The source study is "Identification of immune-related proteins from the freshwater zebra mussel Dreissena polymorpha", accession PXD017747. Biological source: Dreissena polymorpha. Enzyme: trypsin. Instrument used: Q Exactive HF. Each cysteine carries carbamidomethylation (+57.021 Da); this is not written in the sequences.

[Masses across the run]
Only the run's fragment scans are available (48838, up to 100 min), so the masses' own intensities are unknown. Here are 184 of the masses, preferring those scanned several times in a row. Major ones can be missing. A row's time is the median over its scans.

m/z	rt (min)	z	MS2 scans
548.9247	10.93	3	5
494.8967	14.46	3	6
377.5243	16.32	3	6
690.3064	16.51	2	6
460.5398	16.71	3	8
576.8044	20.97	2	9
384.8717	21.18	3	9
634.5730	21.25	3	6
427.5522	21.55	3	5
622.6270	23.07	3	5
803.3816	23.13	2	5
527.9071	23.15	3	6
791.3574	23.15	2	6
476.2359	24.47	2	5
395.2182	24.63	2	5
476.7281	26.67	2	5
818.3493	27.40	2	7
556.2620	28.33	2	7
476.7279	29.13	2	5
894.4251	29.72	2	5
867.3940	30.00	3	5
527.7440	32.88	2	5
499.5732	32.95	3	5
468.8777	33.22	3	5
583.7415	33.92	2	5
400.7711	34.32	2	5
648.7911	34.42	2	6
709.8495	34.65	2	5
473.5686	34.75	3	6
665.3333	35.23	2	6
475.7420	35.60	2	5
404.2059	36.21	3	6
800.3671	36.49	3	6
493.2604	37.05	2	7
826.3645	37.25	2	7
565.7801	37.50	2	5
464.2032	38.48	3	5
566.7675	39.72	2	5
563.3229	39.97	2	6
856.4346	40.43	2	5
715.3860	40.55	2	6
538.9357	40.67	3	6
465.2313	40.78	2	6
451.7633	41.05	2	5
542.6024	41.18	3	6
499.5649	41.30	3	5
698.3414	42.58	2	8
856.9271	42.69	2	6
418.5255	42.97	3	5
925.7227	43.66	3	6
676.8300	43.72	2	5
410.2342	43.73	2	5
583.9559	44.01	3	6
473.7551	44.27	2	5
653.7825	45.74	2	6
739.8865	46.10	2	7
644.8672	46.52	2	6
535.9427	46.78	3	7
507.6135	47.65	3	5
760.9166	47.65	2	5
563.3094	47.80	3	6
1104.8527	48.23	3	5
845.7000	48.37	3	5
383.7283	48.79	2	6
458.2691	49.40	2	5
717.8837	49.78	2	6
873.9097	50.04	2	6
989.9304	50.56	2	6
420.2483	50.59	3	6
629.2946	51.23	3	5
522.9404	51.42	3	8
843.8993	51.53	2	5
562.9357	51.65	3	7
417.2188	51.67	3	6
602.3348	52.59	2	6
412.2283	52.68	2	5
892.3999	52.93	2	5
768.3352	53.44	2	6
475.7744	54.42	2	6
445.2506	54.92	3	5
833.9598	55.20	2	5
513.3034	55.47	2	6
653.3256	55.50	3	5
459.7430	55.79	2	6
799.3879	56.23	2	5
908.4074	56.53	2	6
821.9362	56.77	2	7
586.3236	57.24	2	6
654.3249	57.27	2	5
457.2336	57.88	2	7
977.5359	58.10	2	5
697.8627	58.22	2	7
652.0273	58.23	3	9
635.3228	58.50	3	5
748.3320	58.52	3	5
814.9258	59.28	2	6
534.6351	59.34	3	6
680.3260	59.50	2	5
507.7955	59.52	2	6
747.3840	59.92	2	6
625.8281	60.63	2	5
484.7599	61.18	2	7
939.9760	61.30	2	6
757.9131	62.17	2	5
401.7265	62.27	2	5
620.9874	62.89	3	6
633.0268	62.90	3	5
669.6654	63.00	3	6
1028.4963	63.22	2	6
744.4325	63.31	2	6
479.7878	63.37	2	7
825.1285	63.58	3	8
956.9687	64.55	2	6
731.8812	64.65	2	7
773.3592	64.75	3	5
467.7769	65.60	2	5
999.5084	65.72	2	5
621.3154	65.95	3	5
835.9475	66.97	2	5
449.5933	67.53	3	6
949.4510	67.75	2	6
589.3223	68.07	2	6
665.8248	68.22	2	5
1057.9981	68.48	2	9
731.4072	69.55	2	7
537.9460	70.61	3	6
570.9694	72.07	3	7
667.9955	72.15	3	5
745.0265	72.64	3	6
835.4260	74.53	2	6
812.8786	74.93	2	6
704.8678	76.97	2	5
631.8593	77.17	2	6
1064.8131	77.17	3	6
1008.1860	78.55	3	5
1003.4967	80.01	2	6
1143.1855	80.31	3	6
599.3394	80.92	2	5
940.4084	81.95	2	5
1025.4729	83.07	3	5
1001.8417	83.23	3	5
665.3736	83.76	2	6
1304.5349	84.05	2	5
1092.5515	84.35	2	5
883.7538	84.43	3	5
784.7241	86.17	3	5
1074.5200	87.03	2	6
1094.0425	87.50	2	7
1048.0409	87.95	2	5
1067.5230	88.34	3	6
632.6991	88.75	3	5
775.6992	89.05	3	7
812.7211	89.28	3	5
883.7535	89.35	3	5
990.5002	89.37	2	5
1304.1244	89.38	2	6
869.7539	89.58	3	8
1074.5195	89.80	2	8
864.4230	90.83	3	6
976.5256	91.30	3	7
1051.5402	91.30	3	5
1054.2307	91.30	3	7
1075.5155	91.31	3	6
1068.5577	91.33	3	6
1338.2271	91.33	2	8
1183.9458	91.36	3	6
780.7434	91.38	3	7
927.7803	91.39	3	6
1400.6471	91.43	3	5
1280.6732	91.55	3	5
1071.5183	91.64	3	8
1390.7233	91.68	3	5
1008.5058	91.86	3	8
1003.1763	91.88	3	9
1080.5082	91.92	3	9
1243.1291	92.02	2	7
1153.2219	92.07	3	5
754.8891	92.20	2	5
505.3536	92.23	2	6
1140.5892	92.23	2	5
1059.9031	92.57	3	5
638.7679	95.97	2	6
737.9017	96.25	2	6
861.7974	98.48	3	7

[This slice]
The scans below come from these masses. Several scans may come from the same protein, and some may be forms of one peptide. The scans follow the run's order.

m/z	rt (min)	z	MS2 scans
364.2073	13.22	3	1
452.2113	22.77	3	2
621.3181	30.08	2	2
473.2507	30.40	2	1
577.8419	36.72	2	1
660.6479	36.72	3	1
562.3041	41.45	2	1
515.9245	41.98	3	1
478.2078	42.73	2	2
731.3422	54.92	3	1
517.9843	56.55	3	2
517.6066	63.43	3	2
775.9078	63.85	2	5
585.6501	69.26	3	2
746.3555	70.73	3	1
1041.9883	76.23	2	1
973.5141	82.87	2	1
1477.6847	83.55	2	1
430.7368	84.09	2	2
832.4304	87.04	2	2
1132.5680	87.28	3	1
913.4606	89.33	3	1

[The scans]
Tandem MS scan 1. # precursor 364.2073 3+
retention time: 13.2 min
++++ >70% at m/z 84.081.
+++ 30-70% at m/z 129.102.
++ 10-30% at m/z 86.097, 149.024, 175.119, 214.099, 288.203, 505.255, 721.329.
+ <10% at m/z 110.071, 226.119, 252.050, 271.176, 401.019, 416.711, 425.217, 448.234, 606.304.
Best match: KLKDTGCLR, almost certain
From: N-acyl-aliphatic-L-amino acid amidohydrolase (DPMN_118099, A0A9D4GJG0)
What each peak is: imm(K-NH3) (84.081) | imm(L/I) (86.097) | y1 (175.119) | y2-NH3 (271.176) | y2 (288.203) | y7(2+) (425.217) | y3 (448.234) | y4 (505.255) | y5 (606.304) | y6 (721.329)

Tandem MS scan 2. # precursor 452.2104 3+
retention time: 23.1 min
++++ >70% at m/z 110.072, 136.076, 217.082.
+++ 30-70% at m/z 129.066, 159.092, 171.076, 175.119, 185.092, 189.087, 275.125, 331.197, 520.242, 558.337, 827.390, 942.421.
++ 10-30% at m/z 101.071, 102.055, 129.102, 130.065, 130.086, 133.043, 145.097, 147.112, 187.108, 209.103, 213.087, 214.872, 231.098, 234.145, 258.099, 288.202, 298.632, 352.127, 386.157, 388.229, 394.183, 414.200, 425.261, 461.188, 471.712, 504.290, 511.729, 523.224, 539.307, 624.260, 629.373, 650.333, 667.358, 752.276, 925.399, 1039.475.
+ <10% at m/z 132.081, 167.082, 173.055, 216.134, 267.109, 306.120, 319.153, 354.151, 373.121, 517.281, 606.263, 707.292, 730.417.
Best match: TDVPDCQNHIR, almost certain
From: Sema domain-containing protein (DPMN_115823, A0A9D4QSU3)
What each peak is: imm(Q) (101.071) | imm(H) (110.072) | imm(C(cam)) (133.043) | y1 (175.119) | a2 (189.087) | b2 (217.082) | y2 (288.202) | y6(2+) (414.200) | y3 (425.261) | y7(2+) (471.712) | y8-NH3(2+) (511.729) | y8(2+) (520.242) | y4 (539.307) | y5-NH3 (650.333) | y5 (667.358) | int. PDCQNH (752.276) | y6 (827.390) | y7-NH3 (925.399) | y7 (942.421) | y8 (1039.475)

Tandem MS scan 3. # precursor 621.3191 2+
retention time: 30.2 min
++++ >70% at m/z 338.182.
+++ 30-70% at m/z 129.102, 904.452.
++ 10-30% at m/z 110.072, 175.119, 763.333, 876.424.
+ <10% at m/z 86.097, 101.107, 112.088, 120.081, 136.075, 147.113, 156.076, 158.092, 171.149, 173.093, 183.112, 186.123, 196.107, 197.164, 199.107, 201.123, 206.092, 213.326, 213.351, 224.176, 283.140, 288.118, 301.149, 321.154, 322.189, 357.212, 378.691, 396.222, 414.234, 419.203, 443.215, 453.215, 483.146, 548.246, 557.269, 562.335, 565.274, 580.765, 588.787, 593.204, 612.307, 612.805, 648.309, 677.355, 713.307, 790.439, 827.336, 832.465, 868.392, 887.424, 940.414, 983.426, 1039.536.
Best match: KLDEFRDYR, highly likely
From: F-actin cross-linking protein (DPMN_090261, A0A9D4KXE1)
What each peak is: imm(L/I) (86.097) | a1 (101.107) | imm(R-NH3) (112.088) | imm(F) (120.081) | imm(Y) (136.075) | y1-NH3 (158.092) | y1 (175.119) | b2-H2O (224.176) | y2-NH3 (321.154) | y2 (338.182) | b3 (357.212) | y5(2+) (378.691) | int. FRD (419.203) | y6(2+) (443.215) | int. DEFR (548.246) | y8(2+) (557.269) | p-H2O(2+) (612.307) | p-NH3(2+) (612.805) | y6-NH3 (868.392) | b7-NH3 (887.424) | b7 (904.452) | y7-NH3 (983.426)

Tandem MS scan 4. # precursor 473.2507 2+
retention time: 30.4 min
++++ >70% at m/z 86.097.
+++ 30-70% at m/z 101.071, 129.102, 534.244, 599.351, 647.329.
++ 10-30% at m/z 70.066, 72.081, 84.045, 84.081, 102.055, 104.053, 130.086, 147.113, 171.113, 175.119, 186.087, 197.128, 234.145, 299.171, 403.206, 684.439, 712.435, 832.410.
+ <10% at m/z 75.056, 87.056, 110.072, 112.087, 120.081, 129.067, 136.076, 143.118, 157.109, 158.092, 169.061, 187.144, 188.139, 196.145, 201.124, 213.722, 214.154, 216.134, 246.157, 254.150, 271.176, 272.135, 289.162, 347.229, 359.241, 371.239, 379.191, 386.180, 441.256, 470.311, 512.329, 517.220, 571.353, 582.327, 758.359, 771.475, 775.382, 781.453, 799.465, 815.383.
Best match: LGQIMNNR, almost certain
From: Bleomycin hydrolase (DPMN_015176, A0A9D4ND52)
What each peak is: imm(Q-NH3) (84.045) | imm(L/I) (86.097) | imm(N) (87.056) | imm(Q) (101.071) | imm(M) (104.053) | imm(R-NH3) (112.087) | a2 (143.118) | y1-H2O (157.109) | y1-NH3 (158.092) | b2 (171.113) | y1 (175.119) | a3 (271.176) | y2-NH3 (272.135) | y2 (289.162) | b3 (299.171) | y3-NH3 (386.180) | y3 (403.206) | y4-NH3 (517.220) | y4 (534.244) | y5 (647.329) | y6-NH3 (758.359) | y6 (775.382) | y7-NH3 (815.383) | y7 (832.410)

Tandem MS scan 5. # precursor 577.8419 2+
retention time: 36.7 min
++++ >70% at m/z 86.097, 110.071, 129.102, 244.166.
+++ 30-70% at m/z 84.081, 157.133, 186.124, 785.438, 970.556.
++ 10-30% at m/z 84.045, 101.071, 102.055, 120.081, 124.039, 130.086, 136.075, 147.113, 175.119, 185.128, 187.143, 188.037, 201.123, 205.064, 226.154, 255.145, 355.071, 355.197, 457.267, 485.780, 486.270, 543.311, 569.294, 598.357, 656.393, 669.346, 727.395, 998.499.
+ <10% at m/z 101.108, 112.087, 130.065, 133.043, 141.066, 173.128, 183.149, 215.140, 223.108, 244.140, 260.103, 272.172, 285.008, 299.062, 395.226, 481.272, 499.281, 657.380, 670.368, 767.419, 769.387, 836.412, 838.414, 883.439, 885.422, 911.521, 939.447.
Best match: AIGKELGIEPK, almost certain
From: Cytosol aminopeptidase domain-containing protein (DPMN_170265, A0A9D4DXI0)
What each peak is: imm(E-H2O) (84.045) | imm(K-NH3) (84.081) | imm(L/I) (86.097) | imm(K) (101.108) | imm(E) (102.055) | y1-H2O (129.102) | y1-NH3 (130.086) | y1 (147.113) | a2 (157.133) | b2 (185.128) | y2-H2O (226.154) | y2 (244.166) | y3-H2O (355.197) | y8(2+) (457.267) | b5-H2O (481.272) | y9(2+) (485.780) | b5 (499.281) | y5 (543.311) | y6 (656.393) | y7-H2O (767.419) | y7 (785.438) | b9 (911.521) | y9 (970.556)

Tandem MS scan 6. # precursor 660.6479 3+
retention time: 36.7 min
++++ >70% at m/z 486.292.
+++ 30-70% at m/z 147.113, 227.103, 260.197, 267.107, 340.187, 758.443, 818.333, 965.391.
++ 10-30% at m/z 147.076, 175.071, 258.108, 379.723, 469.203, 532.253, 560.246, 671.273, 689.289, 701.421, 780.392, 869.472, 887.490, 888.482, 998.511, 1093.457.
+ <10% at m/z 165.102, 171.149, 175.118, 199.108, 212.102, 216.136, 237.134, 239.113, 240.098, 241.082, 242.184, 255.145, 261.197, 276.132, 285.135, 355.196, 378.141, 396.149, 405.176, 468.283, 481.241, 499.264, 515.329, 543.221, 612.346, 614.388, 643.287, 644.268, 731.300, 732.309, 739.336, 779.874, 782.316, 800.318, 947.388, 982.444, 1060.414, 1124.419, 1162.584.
Best match: SSTFHEEFQEGSKPELK, almost certain
From: Ig-like domain-containing protein (DPMN_147830, A0A9D4J3B0)
What each peak is: a2 (147.076) | y1 (147.113) | b2 (175.071) | int. PE-CO (199.108) | int. SK (216.136) | int. PE (227.103) | int. HE-CO (239.113) | y2-H2O (242.184) | b3-H2O (258.108) | y2 (260.197) | int. HE (267.107) | int. FQ (276.132) | int. FH (285.135) | int. PEL (340.187) | int. KPE (355.196) | int. HEE-H2O (378.141) | y7(2+) (379.723) | int. HEE (396.149) | b4-H2O (405.176) | y4-H2O (468.283) | y4 (486.292) | y9-H2O(2+) (499.264) | a5 (532.253) | int. FHEE (543.221) | b5 (560.246) | y5 (614.388) | b6-H2O (671.273) | b6 (689.289) | y6 (701.421) | y7 (758.443) | b7-H2O (800.318) | b7 (818.333) | y8-H2O (869.472) | y8 (887.490) | b8-H2O (947.388) | b8 (965.391) | y9-NH3 (998.511) | b9 (1093.457)

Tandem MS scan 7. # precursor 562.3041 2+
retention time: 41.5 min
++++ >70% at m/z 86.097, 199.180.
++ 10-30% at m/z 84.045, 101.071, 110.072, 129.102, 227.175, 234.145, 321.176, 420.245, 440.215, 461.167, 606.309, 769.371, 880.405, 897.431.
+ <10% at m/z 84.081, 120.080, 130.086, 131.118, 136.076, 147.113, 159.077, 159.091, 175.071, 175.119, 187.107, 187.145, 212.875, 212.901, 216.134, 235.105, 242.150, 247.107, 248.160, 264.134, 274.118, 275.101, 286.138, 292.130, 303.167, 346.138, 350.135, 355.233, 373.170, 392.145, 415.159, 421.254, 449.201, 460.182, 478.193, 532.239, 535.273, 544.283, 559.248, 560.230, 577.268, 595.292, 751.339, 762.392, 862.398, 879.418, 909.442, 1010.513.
Best match: LIQYADVSSK, almost certain
From: Cytosol aminopeptidase domain-containing protein (DPMN_170265, A0A9D4DXI0)
What each peak is: imm(Q-NH3) (84.045) | imm(K-NH3) (84.081) | imm(L/I) (86.097) | imm(Q) (101.071) | y1-H2O (129.102) | y1-NH3 (130.086) | imm(Y) (136.076) | y1 (147.113) | int. SS (175.071) | int. VS (187.107) | a2 (199.180) | y2-H2O (216.134) | b2 (227.175) | y2 (234.145) | int. YA (235.105) | int. IQ (242.150) | int. QY-CO (264.134) | int. ADV (286.138) | int. QY (292.130) | y3-H2O (303.167) | y3 (321.176) | int. YAD (350.135) | b3 (355.233) | int. ADVS (373.170) | y4 (420.245) | y8-H2O(2+) (440.215) | int. YADV (449.201) | int. QYAD (478.193) | y5 (535.273) | y6 (606.309) | y7 (769.371) | y8-H2O (879.418) | y8-NH3 (880.405) | y8 (897.431) | y9 (1010.513)

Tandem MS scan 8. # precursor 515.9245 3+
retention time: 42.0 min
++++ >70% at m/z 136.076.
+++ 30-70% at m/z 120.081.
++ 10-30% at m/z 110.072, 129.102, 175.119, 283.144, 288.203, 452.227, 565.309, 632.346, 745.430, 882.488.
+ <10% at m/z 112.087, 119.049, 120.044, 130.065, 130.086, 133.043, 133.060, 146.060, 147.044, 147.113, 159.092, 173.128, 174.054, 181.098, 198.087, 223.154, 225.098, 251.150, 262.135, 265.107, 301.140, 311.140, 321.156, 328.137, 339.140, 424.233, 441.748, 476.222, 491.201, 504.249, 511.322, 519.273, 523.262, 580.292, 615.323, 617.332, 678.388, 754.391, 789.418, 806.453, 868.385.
Best match: HSNLAGCQIINYR, almost certain
From: Clathrin heavy chain linker core motif domain-containing protein (DPMN_010658, A0A9D4N2N6)
What each peak is: imm(H) (110.072) | imm(R-NH3) (112.087) | imm(C(cam)) (133.043) | imm(Y) (136.076) | y1 (175.119) | b2 (225.098) | b5(2+) (262.135) | y2-NH3 (321.156) | b3 (339.140) | a4 (424.233) | b4 (452.227) | b5 (523.262) | y4 (565.309) | y5 (678.388) | y6-NH3 (789.418) | y6 (806.453)

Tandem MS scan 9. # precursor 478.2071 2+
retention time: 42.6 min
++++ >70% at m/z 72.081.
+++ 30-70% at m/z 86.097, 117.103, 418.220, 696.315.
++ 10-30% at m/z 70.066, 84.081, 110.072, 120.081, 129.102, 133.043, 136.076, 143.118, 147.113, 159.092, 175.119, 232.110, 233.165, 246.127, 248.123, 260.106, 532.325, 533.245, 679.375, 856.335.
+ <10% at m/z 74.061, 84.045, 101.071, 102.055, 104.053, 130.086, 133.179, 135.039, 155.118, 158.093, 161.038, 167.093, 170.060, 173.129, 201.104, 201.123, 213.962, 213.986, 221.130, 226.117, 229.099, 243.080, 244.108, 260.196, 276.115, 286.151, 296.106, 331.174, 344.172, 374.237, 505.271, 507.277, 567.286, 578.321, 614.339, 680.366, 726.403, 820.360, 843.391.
Best match: VCYDGWR, almost certain
From: Short-chain collagen C4 (DPMN_024281, A0A9D4LP99)
What each peak is: imm(V) (72.081) | imm(C(cam)) (133.043) | imm(Y) (136.076) | y1-NH3 (158.093) | imm(W) (159.092) | y1 (175.119) | a2 (232.110) | b2 (260.106) | y2-NH3 (344.172) | y3 (418.220) | y4 (533.245) | y5 (696.315) | y6 (856.335)

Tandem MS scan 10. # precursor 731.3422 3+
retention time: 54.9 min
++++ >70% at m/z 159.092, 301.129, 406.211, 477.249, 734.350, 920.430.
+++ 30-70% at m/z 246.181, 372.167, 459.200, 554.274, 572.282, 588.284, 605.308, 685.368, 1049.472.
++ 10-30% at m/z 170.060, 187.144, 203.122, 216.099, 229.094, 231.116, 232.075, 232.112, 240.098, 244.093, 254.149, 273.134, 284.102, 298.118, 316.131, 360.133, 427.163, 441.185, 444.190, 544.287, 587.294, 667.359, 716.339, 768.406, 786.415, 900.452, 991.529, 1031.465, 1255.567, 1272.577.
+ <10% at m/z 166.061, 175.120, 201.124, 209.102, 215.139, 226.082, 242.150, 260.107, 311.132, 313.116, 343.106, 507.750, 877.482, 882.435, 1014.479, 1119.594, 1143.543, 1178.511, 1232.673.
Best match: YHASILTNNEEWEQACVK, almost certain
From: Cytosol aminopeptidase domain-containing protein (DPMN_170265, A0A9D4DXI0)
What each peak is: imm(W) (159.092) | int. LT-CO (187.144) | int. SI (201.124) | int. HA (209.102) | int. LT (215.139) | int. TN (216.099) | int. NE-H2O (226.082) | int. NN (229.094) | int. AC (232.075) | int. CV-CO (232.112) | int. NE (244.093) | y2 (246.181) | int. CV (260.107) | a2 (273.134) | int. EW-H2O (298.118) | b2 (301.129) | int. EW (316.131) | int. QAC (360.133) | b3 (372.167) | y3 (406.211) | b4-H2O (441.185) | int. WEQ (444.190) | b4 (459.200) | y4 (477.249) | b9(2+) (507.750) | a5 (544.287) | b5-H2O (554.274) | b5 (572.282) | y5-NH3 (588.284) | y5 (605.308) | b6-H2O (667.359) | b6 (685.368) | y6-H2O (716.339) | y6 (734.350) | b7-H2O (768.406) | b7 (786.415) | b8 (900.452) | y7 (920.430) | y8-H2O (1031.465) | y8 (1049.472) | b10 (1143.543) | y9 (1178.511) | b11-NH3 (1255.567) | b11 (1272.577)

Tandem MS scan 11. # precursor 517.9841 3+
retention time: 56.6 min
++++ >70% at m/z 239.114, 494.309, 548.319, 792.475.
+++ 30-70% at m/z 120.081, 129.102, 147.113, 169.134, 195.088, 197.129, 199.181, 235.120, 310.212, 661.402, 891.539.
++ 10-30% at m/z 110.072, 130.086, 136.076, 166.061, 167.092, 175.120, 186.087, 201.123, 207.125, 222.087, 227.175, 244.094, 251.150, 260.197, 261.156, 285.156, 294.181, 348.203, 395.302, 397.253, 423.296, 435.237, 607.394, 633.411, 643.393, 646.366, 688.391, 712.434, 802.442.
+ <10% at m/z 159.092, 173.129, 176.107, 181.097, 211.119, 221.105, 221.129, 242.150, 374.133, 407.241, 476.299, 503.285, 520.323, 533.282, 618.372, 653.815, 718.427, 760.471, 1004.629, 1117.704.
Best match: THPVLIVGQLPHLK, almost certain
From: Cytosol aminopeptidase domain-containing protein (DPMN_170265, A0A9D4DXI0)
What each peak is: imm(H) (110.072) | y1-H2O (129.102) | y1-NH3 (130.086) | y1 (147.113) | int. PV-CO (169.134) | int. GQ (186.087) | int. PV (197.129) | int. LI-CO (199.181) | int. HP-CO (207.125) | a2 (211.119) | b2-H2O (221.105) | int. LI (227.175) | int. HP (235.120) | b2 (239.114) | int. QL (242.150) | int. HL (251.150) | y2 (260.197) | int. VGQ (285.156) | int. PVL (310.212) | int. LPH (348.203) | y3 (397.253) | a4 (407.241) | int. PVLI (423.296) | b4 (435.237) | y4-H2O (476.299) | y4 (494.309) | a5 (520.323) | b5 (548.319) | y5 (607.394) | a6 (633.411) | b6-H2O (643.393) | b6 (661.402) | y6-NH3 (718.427) | b7 (760.471) | y7 (792.475) | y8 (891.539) | y9 (1004.629) | y10 (1117.704)

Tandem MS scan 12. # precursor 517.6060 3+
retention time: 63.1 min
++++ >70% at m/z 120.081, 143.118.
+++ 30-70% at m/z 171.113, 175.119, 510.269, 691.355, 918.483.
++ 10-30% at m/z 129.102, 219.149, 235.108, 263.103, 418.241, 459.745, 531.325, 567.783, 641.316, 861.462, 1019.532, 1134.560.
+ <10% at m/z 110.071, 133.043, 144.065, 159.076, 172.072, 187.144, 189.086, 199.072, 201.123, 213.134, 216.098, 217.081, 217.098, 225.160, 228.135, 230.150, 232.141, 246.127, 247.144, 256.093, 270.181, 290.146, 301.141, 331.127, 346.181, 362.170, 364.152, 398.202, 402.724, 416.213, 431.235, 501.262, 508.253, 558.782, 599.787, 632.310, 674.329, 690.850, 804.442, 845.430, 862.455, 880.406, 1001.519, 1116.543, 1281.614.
Best match: GIVFDTGGLCIKDR, almost certain
From: Cytosol aminopeptidase domain-containing protein (DPMN_170265, A0A9D4DXI0)
What each peak is: imm(F) (120.081) | imm(C(cam)) (133.043) | a2 (143.118) | int. TG (159.076) | b2 (171.113) | y1 (175.119) | int. DT-CO (189.086) | int. DT-H2O (199.072) | int. TGG (216.098) | int. DT (217.081) | int. VF-CO (219.149) | int. GGL (228.135) | int. FD-CO (235.108) | int. VF (247.144) | int. FD (263.103) | b3 (270.181) | y2 (290.146) | int. DTGG (331.127) | y5(2+) (346.181) | int. VFD (362.170) | int. FDT (364.152) | y6(2+) (402.724) | y3 (418.241) | y7(2+) (431.235) | y8(2+) (459.745) | y9-H2O(2+) (501.262) | y9(2+) (510.269) | y4 (531.325) | y10-H2O(2+) (558.782) | y10(2+) (567.783) | y11-H2O(2+) (632.310) | y11(2+) (641.316) | y5-NH3 (674.329) | y12(2+) (690.850) | y5 (691.355) | y6 (804.442) | y7 (861.462) | y8 (918.483) | y9-H2O (1001.519) | y9 (1019.532) | y10-H2O (1116.543) | y10 (1134.560)

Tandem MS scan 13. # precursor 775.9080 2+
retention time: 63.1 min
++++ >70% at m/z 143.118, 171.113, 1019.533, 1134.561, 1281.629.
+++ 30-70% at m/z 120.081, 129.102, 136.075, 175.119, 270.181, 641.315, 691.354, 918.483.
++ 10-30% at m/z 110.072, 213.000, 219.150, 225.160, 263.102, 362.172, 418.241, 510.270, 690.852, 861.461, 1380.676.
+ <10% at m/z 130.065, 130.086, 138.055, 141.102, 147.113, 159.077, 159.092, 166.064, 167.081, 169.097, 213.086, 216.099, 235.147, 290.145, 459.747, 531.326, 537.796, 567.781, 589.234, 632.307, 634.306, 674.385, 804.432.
Same neutral mass as scan 12, at another charge and at about the same time. The peaks in common include that scan's y8, y8(2+), y9, y9(2+), y10, y10(2+), y11(2+) and y12(2+).
Best match: GIVFDTGGLCIKDR, highly likely
From: Cytosol aminopeptidase domain-containing protein (DPMN_170265, A0A9D4DXI0)
What each peak is: imm(F) (120.081) | a2 (143.118) | int. TG (159.077) | b2 (171.113) | y1 (175.119) | int. TGG (216.099) | int. FD (263.102) | b3 (270.181) | y2 (290.145) | int. VFD (362.172) | y3 (418.241) | y8(2+) (459.747) | y9(2+) (510.270) | y4 (531.326) | y10(2+) (567.781) | y11-H2O(2+) (632.307) | y11(2+) (641.315) | y12(2+) (690.852) | y5 (691.354) | y6 (804.432) | y7 (861.461) | y8 (918.483) | y9 (1019.533) | y10 (1134.561) | y11 (1281.629) | y12 (1380.676)

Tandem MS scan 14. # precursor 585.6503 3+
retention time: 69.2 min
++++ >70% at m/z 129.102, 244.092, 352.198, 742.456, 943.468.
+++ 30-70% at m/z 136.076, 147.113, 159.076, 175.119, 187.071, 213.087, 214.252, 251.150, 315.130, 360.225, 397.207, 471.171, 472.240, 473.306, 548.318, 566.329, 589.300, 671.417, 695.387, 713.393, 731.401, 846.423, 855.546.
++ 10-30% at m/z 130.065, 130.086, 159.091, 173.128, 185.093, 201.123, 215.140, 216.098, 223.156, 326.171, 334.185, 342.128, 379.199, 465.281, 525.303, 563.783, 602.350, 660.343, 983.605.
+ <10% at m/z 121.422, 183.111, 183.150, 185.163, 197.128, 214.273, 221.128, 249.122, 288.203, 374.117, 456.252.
Best match: TIHLTFVPDEEIGGVK, almost certain
From: N-acyl-aliphatic-L-amino acid amidohydrolase (DPMN_118099, A0A9D4GJG0)
What each peak is: y1-H2O (129.102) | y1-NH3 (130.086) | y1 (147.113) | b2-H2O (197.128) | b2 (215.140) | b3-H2O (334.185) | int. PDE (342.128) | b3 (352.198) | y4 (360.225) | int. DEE (374.117) | b4 (465.281) | int. PDEE (471.171) | y9(2+) (472.240) | y5 (473.306) | b5-H2O (548.318) | b5 (566.329) | y6 (602.350) | b6-H2O (695.387) | b6 (713.393) | y7 (731.401) | y8 (846.423) | y9 (943.468)

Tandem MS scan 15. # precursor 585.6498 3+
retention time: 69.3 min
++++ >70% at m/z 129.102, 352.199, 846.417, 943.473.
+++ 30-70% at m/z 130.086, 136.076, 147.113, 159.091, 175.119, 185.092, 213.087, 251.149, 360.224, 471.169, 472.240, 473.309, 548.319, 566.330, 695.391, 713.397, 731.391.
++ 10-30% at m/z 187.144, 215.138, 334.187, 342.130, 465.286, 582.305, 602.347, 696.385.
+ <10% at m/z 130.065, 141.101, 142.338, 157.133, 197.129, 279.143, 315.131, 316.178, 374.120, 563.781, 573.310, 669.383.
Same precursor as scan 14 and at about the same time. The peaks in common include scan 14's y1, y4, y5, y6, y7, y8, y9 and y9(2+).
Best match: TIHLTFVPDEEIGGVK, almost certain
From: N-acyl-aliphatic-L-amino acid amidohydrolase (DPMN_118099, A0A9D4GJG0)
What each peak is: y1-H2O (129.102) | y1-NH3 (130.086) | y1 (147.113) | int. PD-CO (185.092) | a2 (187.144) | b2-H2O (197.129) | int. PD (213.087) | b2 (215.138) | int. IH (251.149) | b3-H2O (334.187) | int. PDE (342.130) | b3 (352.199) | y4 (360.224) | int. DEE (374.120) | b4 (465.286) | int. PDEE (471.169) | y9(2+) (472.240) | y5 (473.309) | b5-H2O (548.319) | b5 (566.330) | y6 (602.347) | b6-H2O (695.391) | b6 (713.397) | y7 (731.391) | y8 (846.417) | y9 (943.473)

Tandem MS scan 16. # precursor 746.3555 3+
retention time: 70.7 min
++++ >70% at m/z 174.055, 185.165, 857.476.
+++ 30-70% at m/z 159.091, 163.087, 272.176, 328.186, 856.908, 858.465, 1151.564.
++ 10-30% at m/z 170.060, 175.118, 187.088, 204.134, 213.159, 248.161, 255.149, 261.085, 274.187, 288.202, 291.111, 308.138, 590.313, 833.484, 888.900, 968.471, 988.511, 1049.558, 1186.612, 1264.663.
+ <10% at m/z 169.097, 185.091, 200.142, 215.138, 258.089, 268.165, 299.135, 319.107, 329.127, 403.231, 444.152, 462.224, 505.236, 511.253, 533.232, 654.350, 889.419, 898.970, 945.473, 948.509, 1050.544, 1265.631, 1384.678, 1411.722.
Best match: IVDMPCADM(+15.99)HTDAFLVEVR isolated at M+2, highly likely
From: Cytosol aminopeptidase domain-containing protein (DPMN_170265, A0A9D4DXI0)
What each peak is: y1 (175.118) | a2 (185.165) | b2 (213.159) | y2 (274.187) | b3 (328.186) | int. PCA (329.127) | y3 (403.231) | int. PCAD (444.152) | y7 (833.484) | y15-CH4SO(2+) (856.908) | y15(2+) (888.900) | y8 (948.509) | y9 (1049.558) | y10 (1186.612) | y12-CH4SO (1384.678)

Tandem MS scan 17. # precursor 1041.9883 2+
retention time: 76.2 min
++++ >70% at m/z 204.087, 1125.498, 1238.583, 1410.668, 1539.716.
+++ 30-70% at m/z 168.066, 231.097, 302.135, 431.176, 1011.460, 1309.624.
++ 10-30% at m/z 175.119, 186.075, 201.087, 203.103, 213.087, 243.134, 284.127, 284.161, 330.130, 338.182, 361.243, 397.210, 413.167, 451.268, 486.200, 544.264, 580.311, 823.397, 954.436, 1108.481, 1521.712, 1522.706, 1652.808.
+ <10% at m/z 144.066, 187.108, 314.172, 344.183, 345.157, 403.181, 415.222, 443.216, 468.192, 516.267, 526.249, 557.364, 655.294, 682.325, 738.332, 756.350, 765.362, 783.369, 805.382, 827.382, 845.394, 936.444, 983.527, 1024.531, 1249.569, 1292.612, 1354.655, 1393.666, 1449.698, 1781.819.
Best match: TEAEIETAINGMNEEIYR, almost certain
From: Bleomycin hydrolase (DPMN_015176, A0A9D4ND52)
What each peak is: y1 (175.119) | int. EA (201.087) | a2 (203.103) | b2-H2O (213.087) | b2 (231.097) | int. EI (243.134) | b3-H2O (284.127) | b3 (302.135) | int. AEI (314.172) | int. EAE (330.130) | y2 (338.182) | int. IET (344.183) | a4 (403.181) | b4-H2O (413.167) | int. IETA (415.222) | b4 (431.176) | int. EAEI (443.216) | y3 (451.268) | a5 (516.267) | b5-H2O (526.249) | b5 (544.264) | y4 (580.311) | b6-H2O (655.294) | b7-H2O (756.350) | y6-H2O (805.382) | y6 (823.397) | b8-H2O (827.382) | b8 (845.394) | y7 (954.436) | y8 (1011.460) | y9-NH3 (1108.481) | y9 (1125.498) | y10 (1238.583) | y11-NH3 (1292.612) | y11 (1309.624) | y12 (1410.668) | y13-H2O (1521.712) | y13-NH3 (1522.706) | y13 (1539.716) | y14 (1652.808) | y15 (1781.819)

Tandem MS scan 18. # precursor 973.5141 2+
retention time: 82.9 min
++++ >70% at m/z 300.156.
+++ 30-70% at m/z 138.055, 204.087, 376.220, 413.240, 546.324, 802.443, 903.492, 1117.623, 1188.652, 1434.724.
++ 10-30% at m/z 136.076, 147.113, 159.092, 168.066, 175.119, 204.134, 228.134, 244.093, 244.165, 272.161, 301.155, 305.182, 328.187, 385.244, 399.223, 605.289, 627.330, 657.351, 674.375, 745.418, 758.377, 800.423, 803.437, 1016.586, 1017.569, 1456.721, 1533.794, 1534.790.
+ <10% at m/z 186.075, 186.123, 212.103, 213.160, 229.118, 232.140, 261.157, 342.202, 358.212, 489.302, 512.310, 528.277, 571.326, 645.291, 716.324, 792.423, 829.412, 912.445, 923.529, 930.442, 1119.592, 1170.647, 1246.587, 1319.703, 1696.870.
Best match: ADIIVDMATLTGAQGIATGK, almost certain
From: Cytosol aminopeptidase domain-containing protein (DPMN_170265, A0A9D4DXI0)
What each peak is: y1 (147.113) | y2-H2O (186.123) | y2 (204.134) | int. IV (213.160) | int. DI (229.118) | a3 (272.161) | b3 (300.156) | y3 (305.182) | int. IVD (328.187) | int. DII (342.202) | y4-H2O (358.212) | y4 (376.220) | a4 (385.244) | b4 (413.240) | y5 (489.302) | b5 (512.310) | y6 (546.324) | b6 (627.330) | y7-NH3 (657.351) | y7 (674.375) | y8 (745.418) | b7 (758.377) | y9 (802.443) | b8 (829.412) | y10 (903.492) | b9-H2O (912.445) | y11 (1016.586) | y12 (1117.623) | y13-H2O (1170.647) | y13 (1188.652) | y14 (1319.703) | y15 (1434.724) | y16 (1533.794) | y16 iso1 (1534.790)

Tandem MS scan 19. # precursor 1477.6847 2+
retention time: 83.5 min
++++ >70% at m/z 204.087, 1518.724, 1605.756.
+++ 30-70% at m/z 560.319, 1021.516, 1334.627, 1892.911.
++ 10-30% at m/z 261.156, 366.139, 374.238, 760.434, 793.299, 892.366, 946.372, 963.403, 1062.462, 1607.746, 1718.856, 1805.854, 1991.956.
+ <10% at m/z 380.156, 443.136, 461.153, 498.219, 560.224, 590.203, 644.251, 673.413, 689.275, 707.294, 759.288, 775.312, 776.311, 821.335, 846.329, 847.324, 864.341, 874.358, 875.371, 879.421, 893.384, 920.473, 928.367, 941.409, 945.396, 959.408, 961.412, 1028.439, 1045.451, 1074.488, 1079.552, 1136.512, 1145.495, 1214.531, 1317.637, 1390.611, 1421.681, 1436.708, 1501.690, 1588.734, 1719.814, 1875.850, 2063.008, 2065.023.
Best match: VDEDTFNAAVSSLSPSPTDTCSLWLNK, almost certain
From: Cytosol aminopeptidase domain-containing protein (DPMN_170265, A0A9D4DXI0)
What each peak is: y2 (261.156) | y3 (374.238) | int. DEDT (461.153) | int. PSPTD (498.219) | b5 (560.224) | y4 (560.319) | y5 (673.413) | b6-H2O (689.275) | b6 (707.294) | y6 (760.434) | b7 (821.335) | b8-H2O (874.358) | b8 (892.366) | y7 (920.473) | b9-H2O (945.396) | b9-NH3 (946.372) | b9 (963.403) | y8 (1021.516) | b10-NH3 (1045.451) | b10 (1062.462) | y11-NH3 (1317.637) | y11 (1334.627) | y12 (1421.681) | y13-NH3 (1501.690) | y13 (1518.724) | y14-NH3 (1588.734) | y14 (1605.756) | y15 (1718.856) | y16 (1805.854) | y17-NH3 (1875.850) | y17 (1892.911) | y18 (1991.956) | y19 (2063.008)

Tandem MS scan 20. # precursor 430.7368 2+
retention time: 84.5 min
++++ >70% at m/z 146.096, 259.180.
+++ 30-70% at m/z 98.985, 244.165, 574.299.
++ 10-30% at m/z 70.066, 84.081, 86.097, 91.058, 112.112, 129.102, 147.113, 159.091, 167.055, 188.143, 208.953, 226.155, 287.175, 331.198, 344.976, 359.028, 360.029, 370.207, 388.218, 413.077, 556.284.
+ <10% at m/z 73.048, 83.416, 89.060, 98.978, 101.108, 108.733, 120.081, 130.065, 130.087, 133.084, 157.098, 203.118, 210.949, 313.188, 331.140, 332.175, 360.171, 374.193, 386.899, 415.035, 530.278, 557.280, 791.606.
Best match: unassigned

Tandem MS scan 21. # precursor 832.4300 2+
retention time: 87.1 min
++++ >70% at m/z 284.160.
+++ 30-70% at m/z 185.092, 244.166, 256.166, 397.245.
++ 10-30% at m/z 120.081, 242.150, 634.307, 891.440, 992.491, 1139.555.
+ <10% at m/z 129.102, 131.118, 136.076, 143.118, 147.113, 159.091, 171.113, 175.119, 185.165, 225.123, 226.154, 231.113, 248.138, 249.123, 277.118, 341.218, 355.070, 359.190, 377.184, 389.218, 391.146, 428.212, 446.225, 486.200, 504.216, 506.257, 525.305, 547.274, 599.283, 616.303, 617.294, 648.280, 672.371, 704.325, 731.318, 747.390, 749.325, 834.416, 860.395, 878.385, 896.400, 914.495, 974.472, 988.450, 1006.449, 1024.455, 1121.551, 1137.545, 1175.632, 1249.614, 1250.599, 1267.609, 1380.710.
Best match: (+42.01)-AAVLQFTGSLSTSDPK, almost certain
From: Cytosol aminopeptidase domain-containing protein (DPMN_170265, A0A9D4DXI0)
What each peak is: imm(F) (120.081) | y1-H2O (129.102) | int. AV-CO (143.118) | y1 (147.113) | int. AV (171.113) | b2 (185.092) | y2-H2O (226.154) | int. FT-H2O (231.113) | int. LQ (242.150) | y2 (244.166) | int. FT (249.123) | a3 (256.166) | b3 (284.160) | int. VLQ (341.218) | y3 (359.190) | int. QFT (377.184) | int. LQF (389.218) | int. STSD (391.146) | b4 (397.245) | y4-H2O (428.212) | y4 (446.225) | b5 (525.305) | y5 (547.274) | y6 (634.307) | b6 (672.371) | y7 (747.390) | y8 (834.416) | y9 (891.440) | y10-H2O (974.472) | y10 (992.491) | y11-H2O (1121.551) | y11 (1139.555) | y12-H2O (1249.614) | y12-NH3 (1250.599) | y12 (1267.609) | y13 (1380.710)

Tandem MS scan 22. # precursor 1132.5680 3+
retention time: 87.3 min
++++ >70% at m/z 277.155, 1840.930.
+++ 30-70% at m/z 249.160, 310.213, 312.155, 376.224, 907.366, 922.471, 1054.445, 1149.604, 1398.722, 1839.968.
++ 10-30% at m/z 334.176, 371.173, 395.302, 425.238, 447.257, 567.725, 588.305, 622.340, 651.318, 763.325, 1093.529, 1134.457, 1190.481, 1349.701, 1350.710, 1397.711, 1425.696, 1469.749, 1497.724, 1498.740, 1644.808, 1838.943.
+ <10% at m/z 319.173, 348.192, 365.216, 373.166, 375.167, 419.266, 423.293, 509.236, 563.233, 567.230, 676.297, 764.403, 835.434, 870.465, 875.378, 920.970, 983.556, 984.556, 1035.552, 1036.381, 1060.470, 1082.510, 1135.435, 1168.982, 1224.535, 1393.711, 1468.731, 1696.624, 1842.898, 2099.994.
Best match: YLVVAPDVLYVGAM(+15.99)N(+0.98)YLYQLNKNDLTCTK, about even; alternatively YLVVAPDVLYVGAM(+15.99)NYLYQ(+0.98)LNKNDLTCTK, less likely
Too few site-determining ions to place the modification firmly.
From: Sema domain-containing protein (DPMN_115823, A0A9D4QSU3), if the peptide is right
What each peak is (best match): a2 (249.160) | b2 (277.155) | int. PDV (312.155) | int. LTC (375.167) | b3 (376.224) | int. PDVL (425.238) | y4 (509.236) | int. PDVLY (588.305) | y18(2+) (1082.510) | y9 (1093.529) | y24(2+) (1425.696) | y12 (1497.724) | y12 iso1 (1498.740) | y18-CH4SO (2099.994)

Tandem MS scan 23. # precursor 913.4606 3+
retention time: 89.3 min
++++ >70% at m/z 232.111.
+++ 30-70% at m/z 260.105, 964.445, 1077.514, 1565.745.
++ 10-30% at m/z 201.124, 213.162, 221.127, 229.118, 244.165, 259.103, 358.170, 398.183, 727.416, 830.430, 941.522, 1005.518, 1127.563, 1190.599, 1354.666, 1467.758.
Best match: not identified

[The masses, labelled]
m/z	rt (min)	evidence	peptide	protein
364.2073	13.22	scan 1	KLKDTGCLR	N-acyl-aliphatic-L-amino acid amidohydrolase (A0A9D4GJG0)
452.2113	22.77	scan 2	TDVPDCQNHIR	Sema domain-containing protein (A0A9D4QSU3)
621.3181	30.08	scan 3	KLDEFRDYR	F-actin cross-linking protein (A0A9D4KXE1)
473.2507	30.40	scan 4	LGQIMNNR	Bleomycin hydrolase (A0A9D4ND52)
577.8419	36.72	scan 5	AIGKELGIEPK	Cytosol aminopeptidase domain-containing protein (A0A9D4DXI0)
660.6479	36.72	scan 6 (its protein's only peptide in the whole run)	SSTFHEEFQEGSKPELK	Ig-like domain-containing protein (A0A9D4J3B0) (rests on one peptide)
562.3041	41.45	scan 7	LIQYADVSSK	Cytosol aminopeptidase domain-containing protein (A0A9D4DXI0)
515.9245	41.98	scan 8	HSNLAGCQIINYR	Clathrin heavy chain linker core motif domain-containing protein (A0A9D4N2N6)
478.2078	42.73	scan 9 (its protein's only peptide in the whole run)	VCYDGWR	Short-chain collagen C4 (A0A9D4LP99) (rests on one peptide)
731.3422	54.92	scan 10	YHASILTNNEEWEQACVK	Cytosol aminopeptidase domain-containing protein (A0A9D4DXI0)
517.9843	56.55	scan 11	THPVLIVGQLPHLK	Cytosol aminopeptidase domain-containing protein (A0A9D4DXI0)
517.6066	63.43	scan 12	GIVFDTGGLCIKDR	Cytosol aminopeptidase domain-containing protein (A0A9D4DXI0)
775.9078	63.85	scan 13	GIVFDTGGLCIKDR	Cytosol aminopeptidase domain-containing protein (A0A9D4DXI0)
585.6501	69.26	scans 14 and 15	TIHLTFVPDEEIGGVK	N-acyl-aliphatic-L-amino acid amidohydrolase (A0A9D4GJG0)
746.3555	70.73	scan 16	IVDMPCADM(+15.99)HTDAFLVEVR isolated at M+2	Cytosol aminopeptidase domain-containing protein (A0A9D4DXI0)
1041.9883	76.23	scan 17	TEAEIETAINGMNEEIYR	Bleomycin hydrolase (A0A9D4ND52)
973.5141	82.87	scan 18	ADIIVDMATLTGAQGIATGK	Cytosol aminopeptidase domain-containing protein (A0A9D4DXI0)
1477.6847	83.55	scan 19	VDEDTFNAAVSSLSPSPTDTCSLWLNK	Cytosol aminopeptidase domain-containing protein (A0A9D4DXI0)
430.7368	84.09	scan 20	unknown	-
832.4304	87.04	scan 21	(+42.01)-AAVLQFTGSLSTSDPK	Cytosol aminopeptidase domain-containing protein (A0A9D4DXI0)
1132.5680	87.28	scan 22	YLVVAPDVLYVGAM(+15.99)N(+0.98)YLYQLNKNDLTCTK (uncertain)	Sema domain-containing protein (A0A9D4QSU3), if the peptide is right
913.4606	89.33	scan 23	unknown	-

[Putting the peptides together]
- Scans 1, 14 and 15: 2 peptides of N-acyl-aliphatic-L-amino acid amidohydrolase (DPMN_118099, A0A9D4GJG0). These scans cover residues 131-146 and 229-237 of its 394 residues.
- Scans 4 and 17: 2 peptides of Bleomycin hydrolase (DPMN_015176, A0A9D4ND52). These scans cover residues 177-184 and 201-218 of its 467 residues.
- Scans 5, 7, 10, 11, 12, 13, 16, 18, 19 and 21: 9 peptides of Cytosol aminopeptidase domain-containing protein (DPMN_170265, A0A9D4DXI0). These scans cover residues 2-41, 46-72, 180-209, 257-270 and 358-395 of its 503 residues.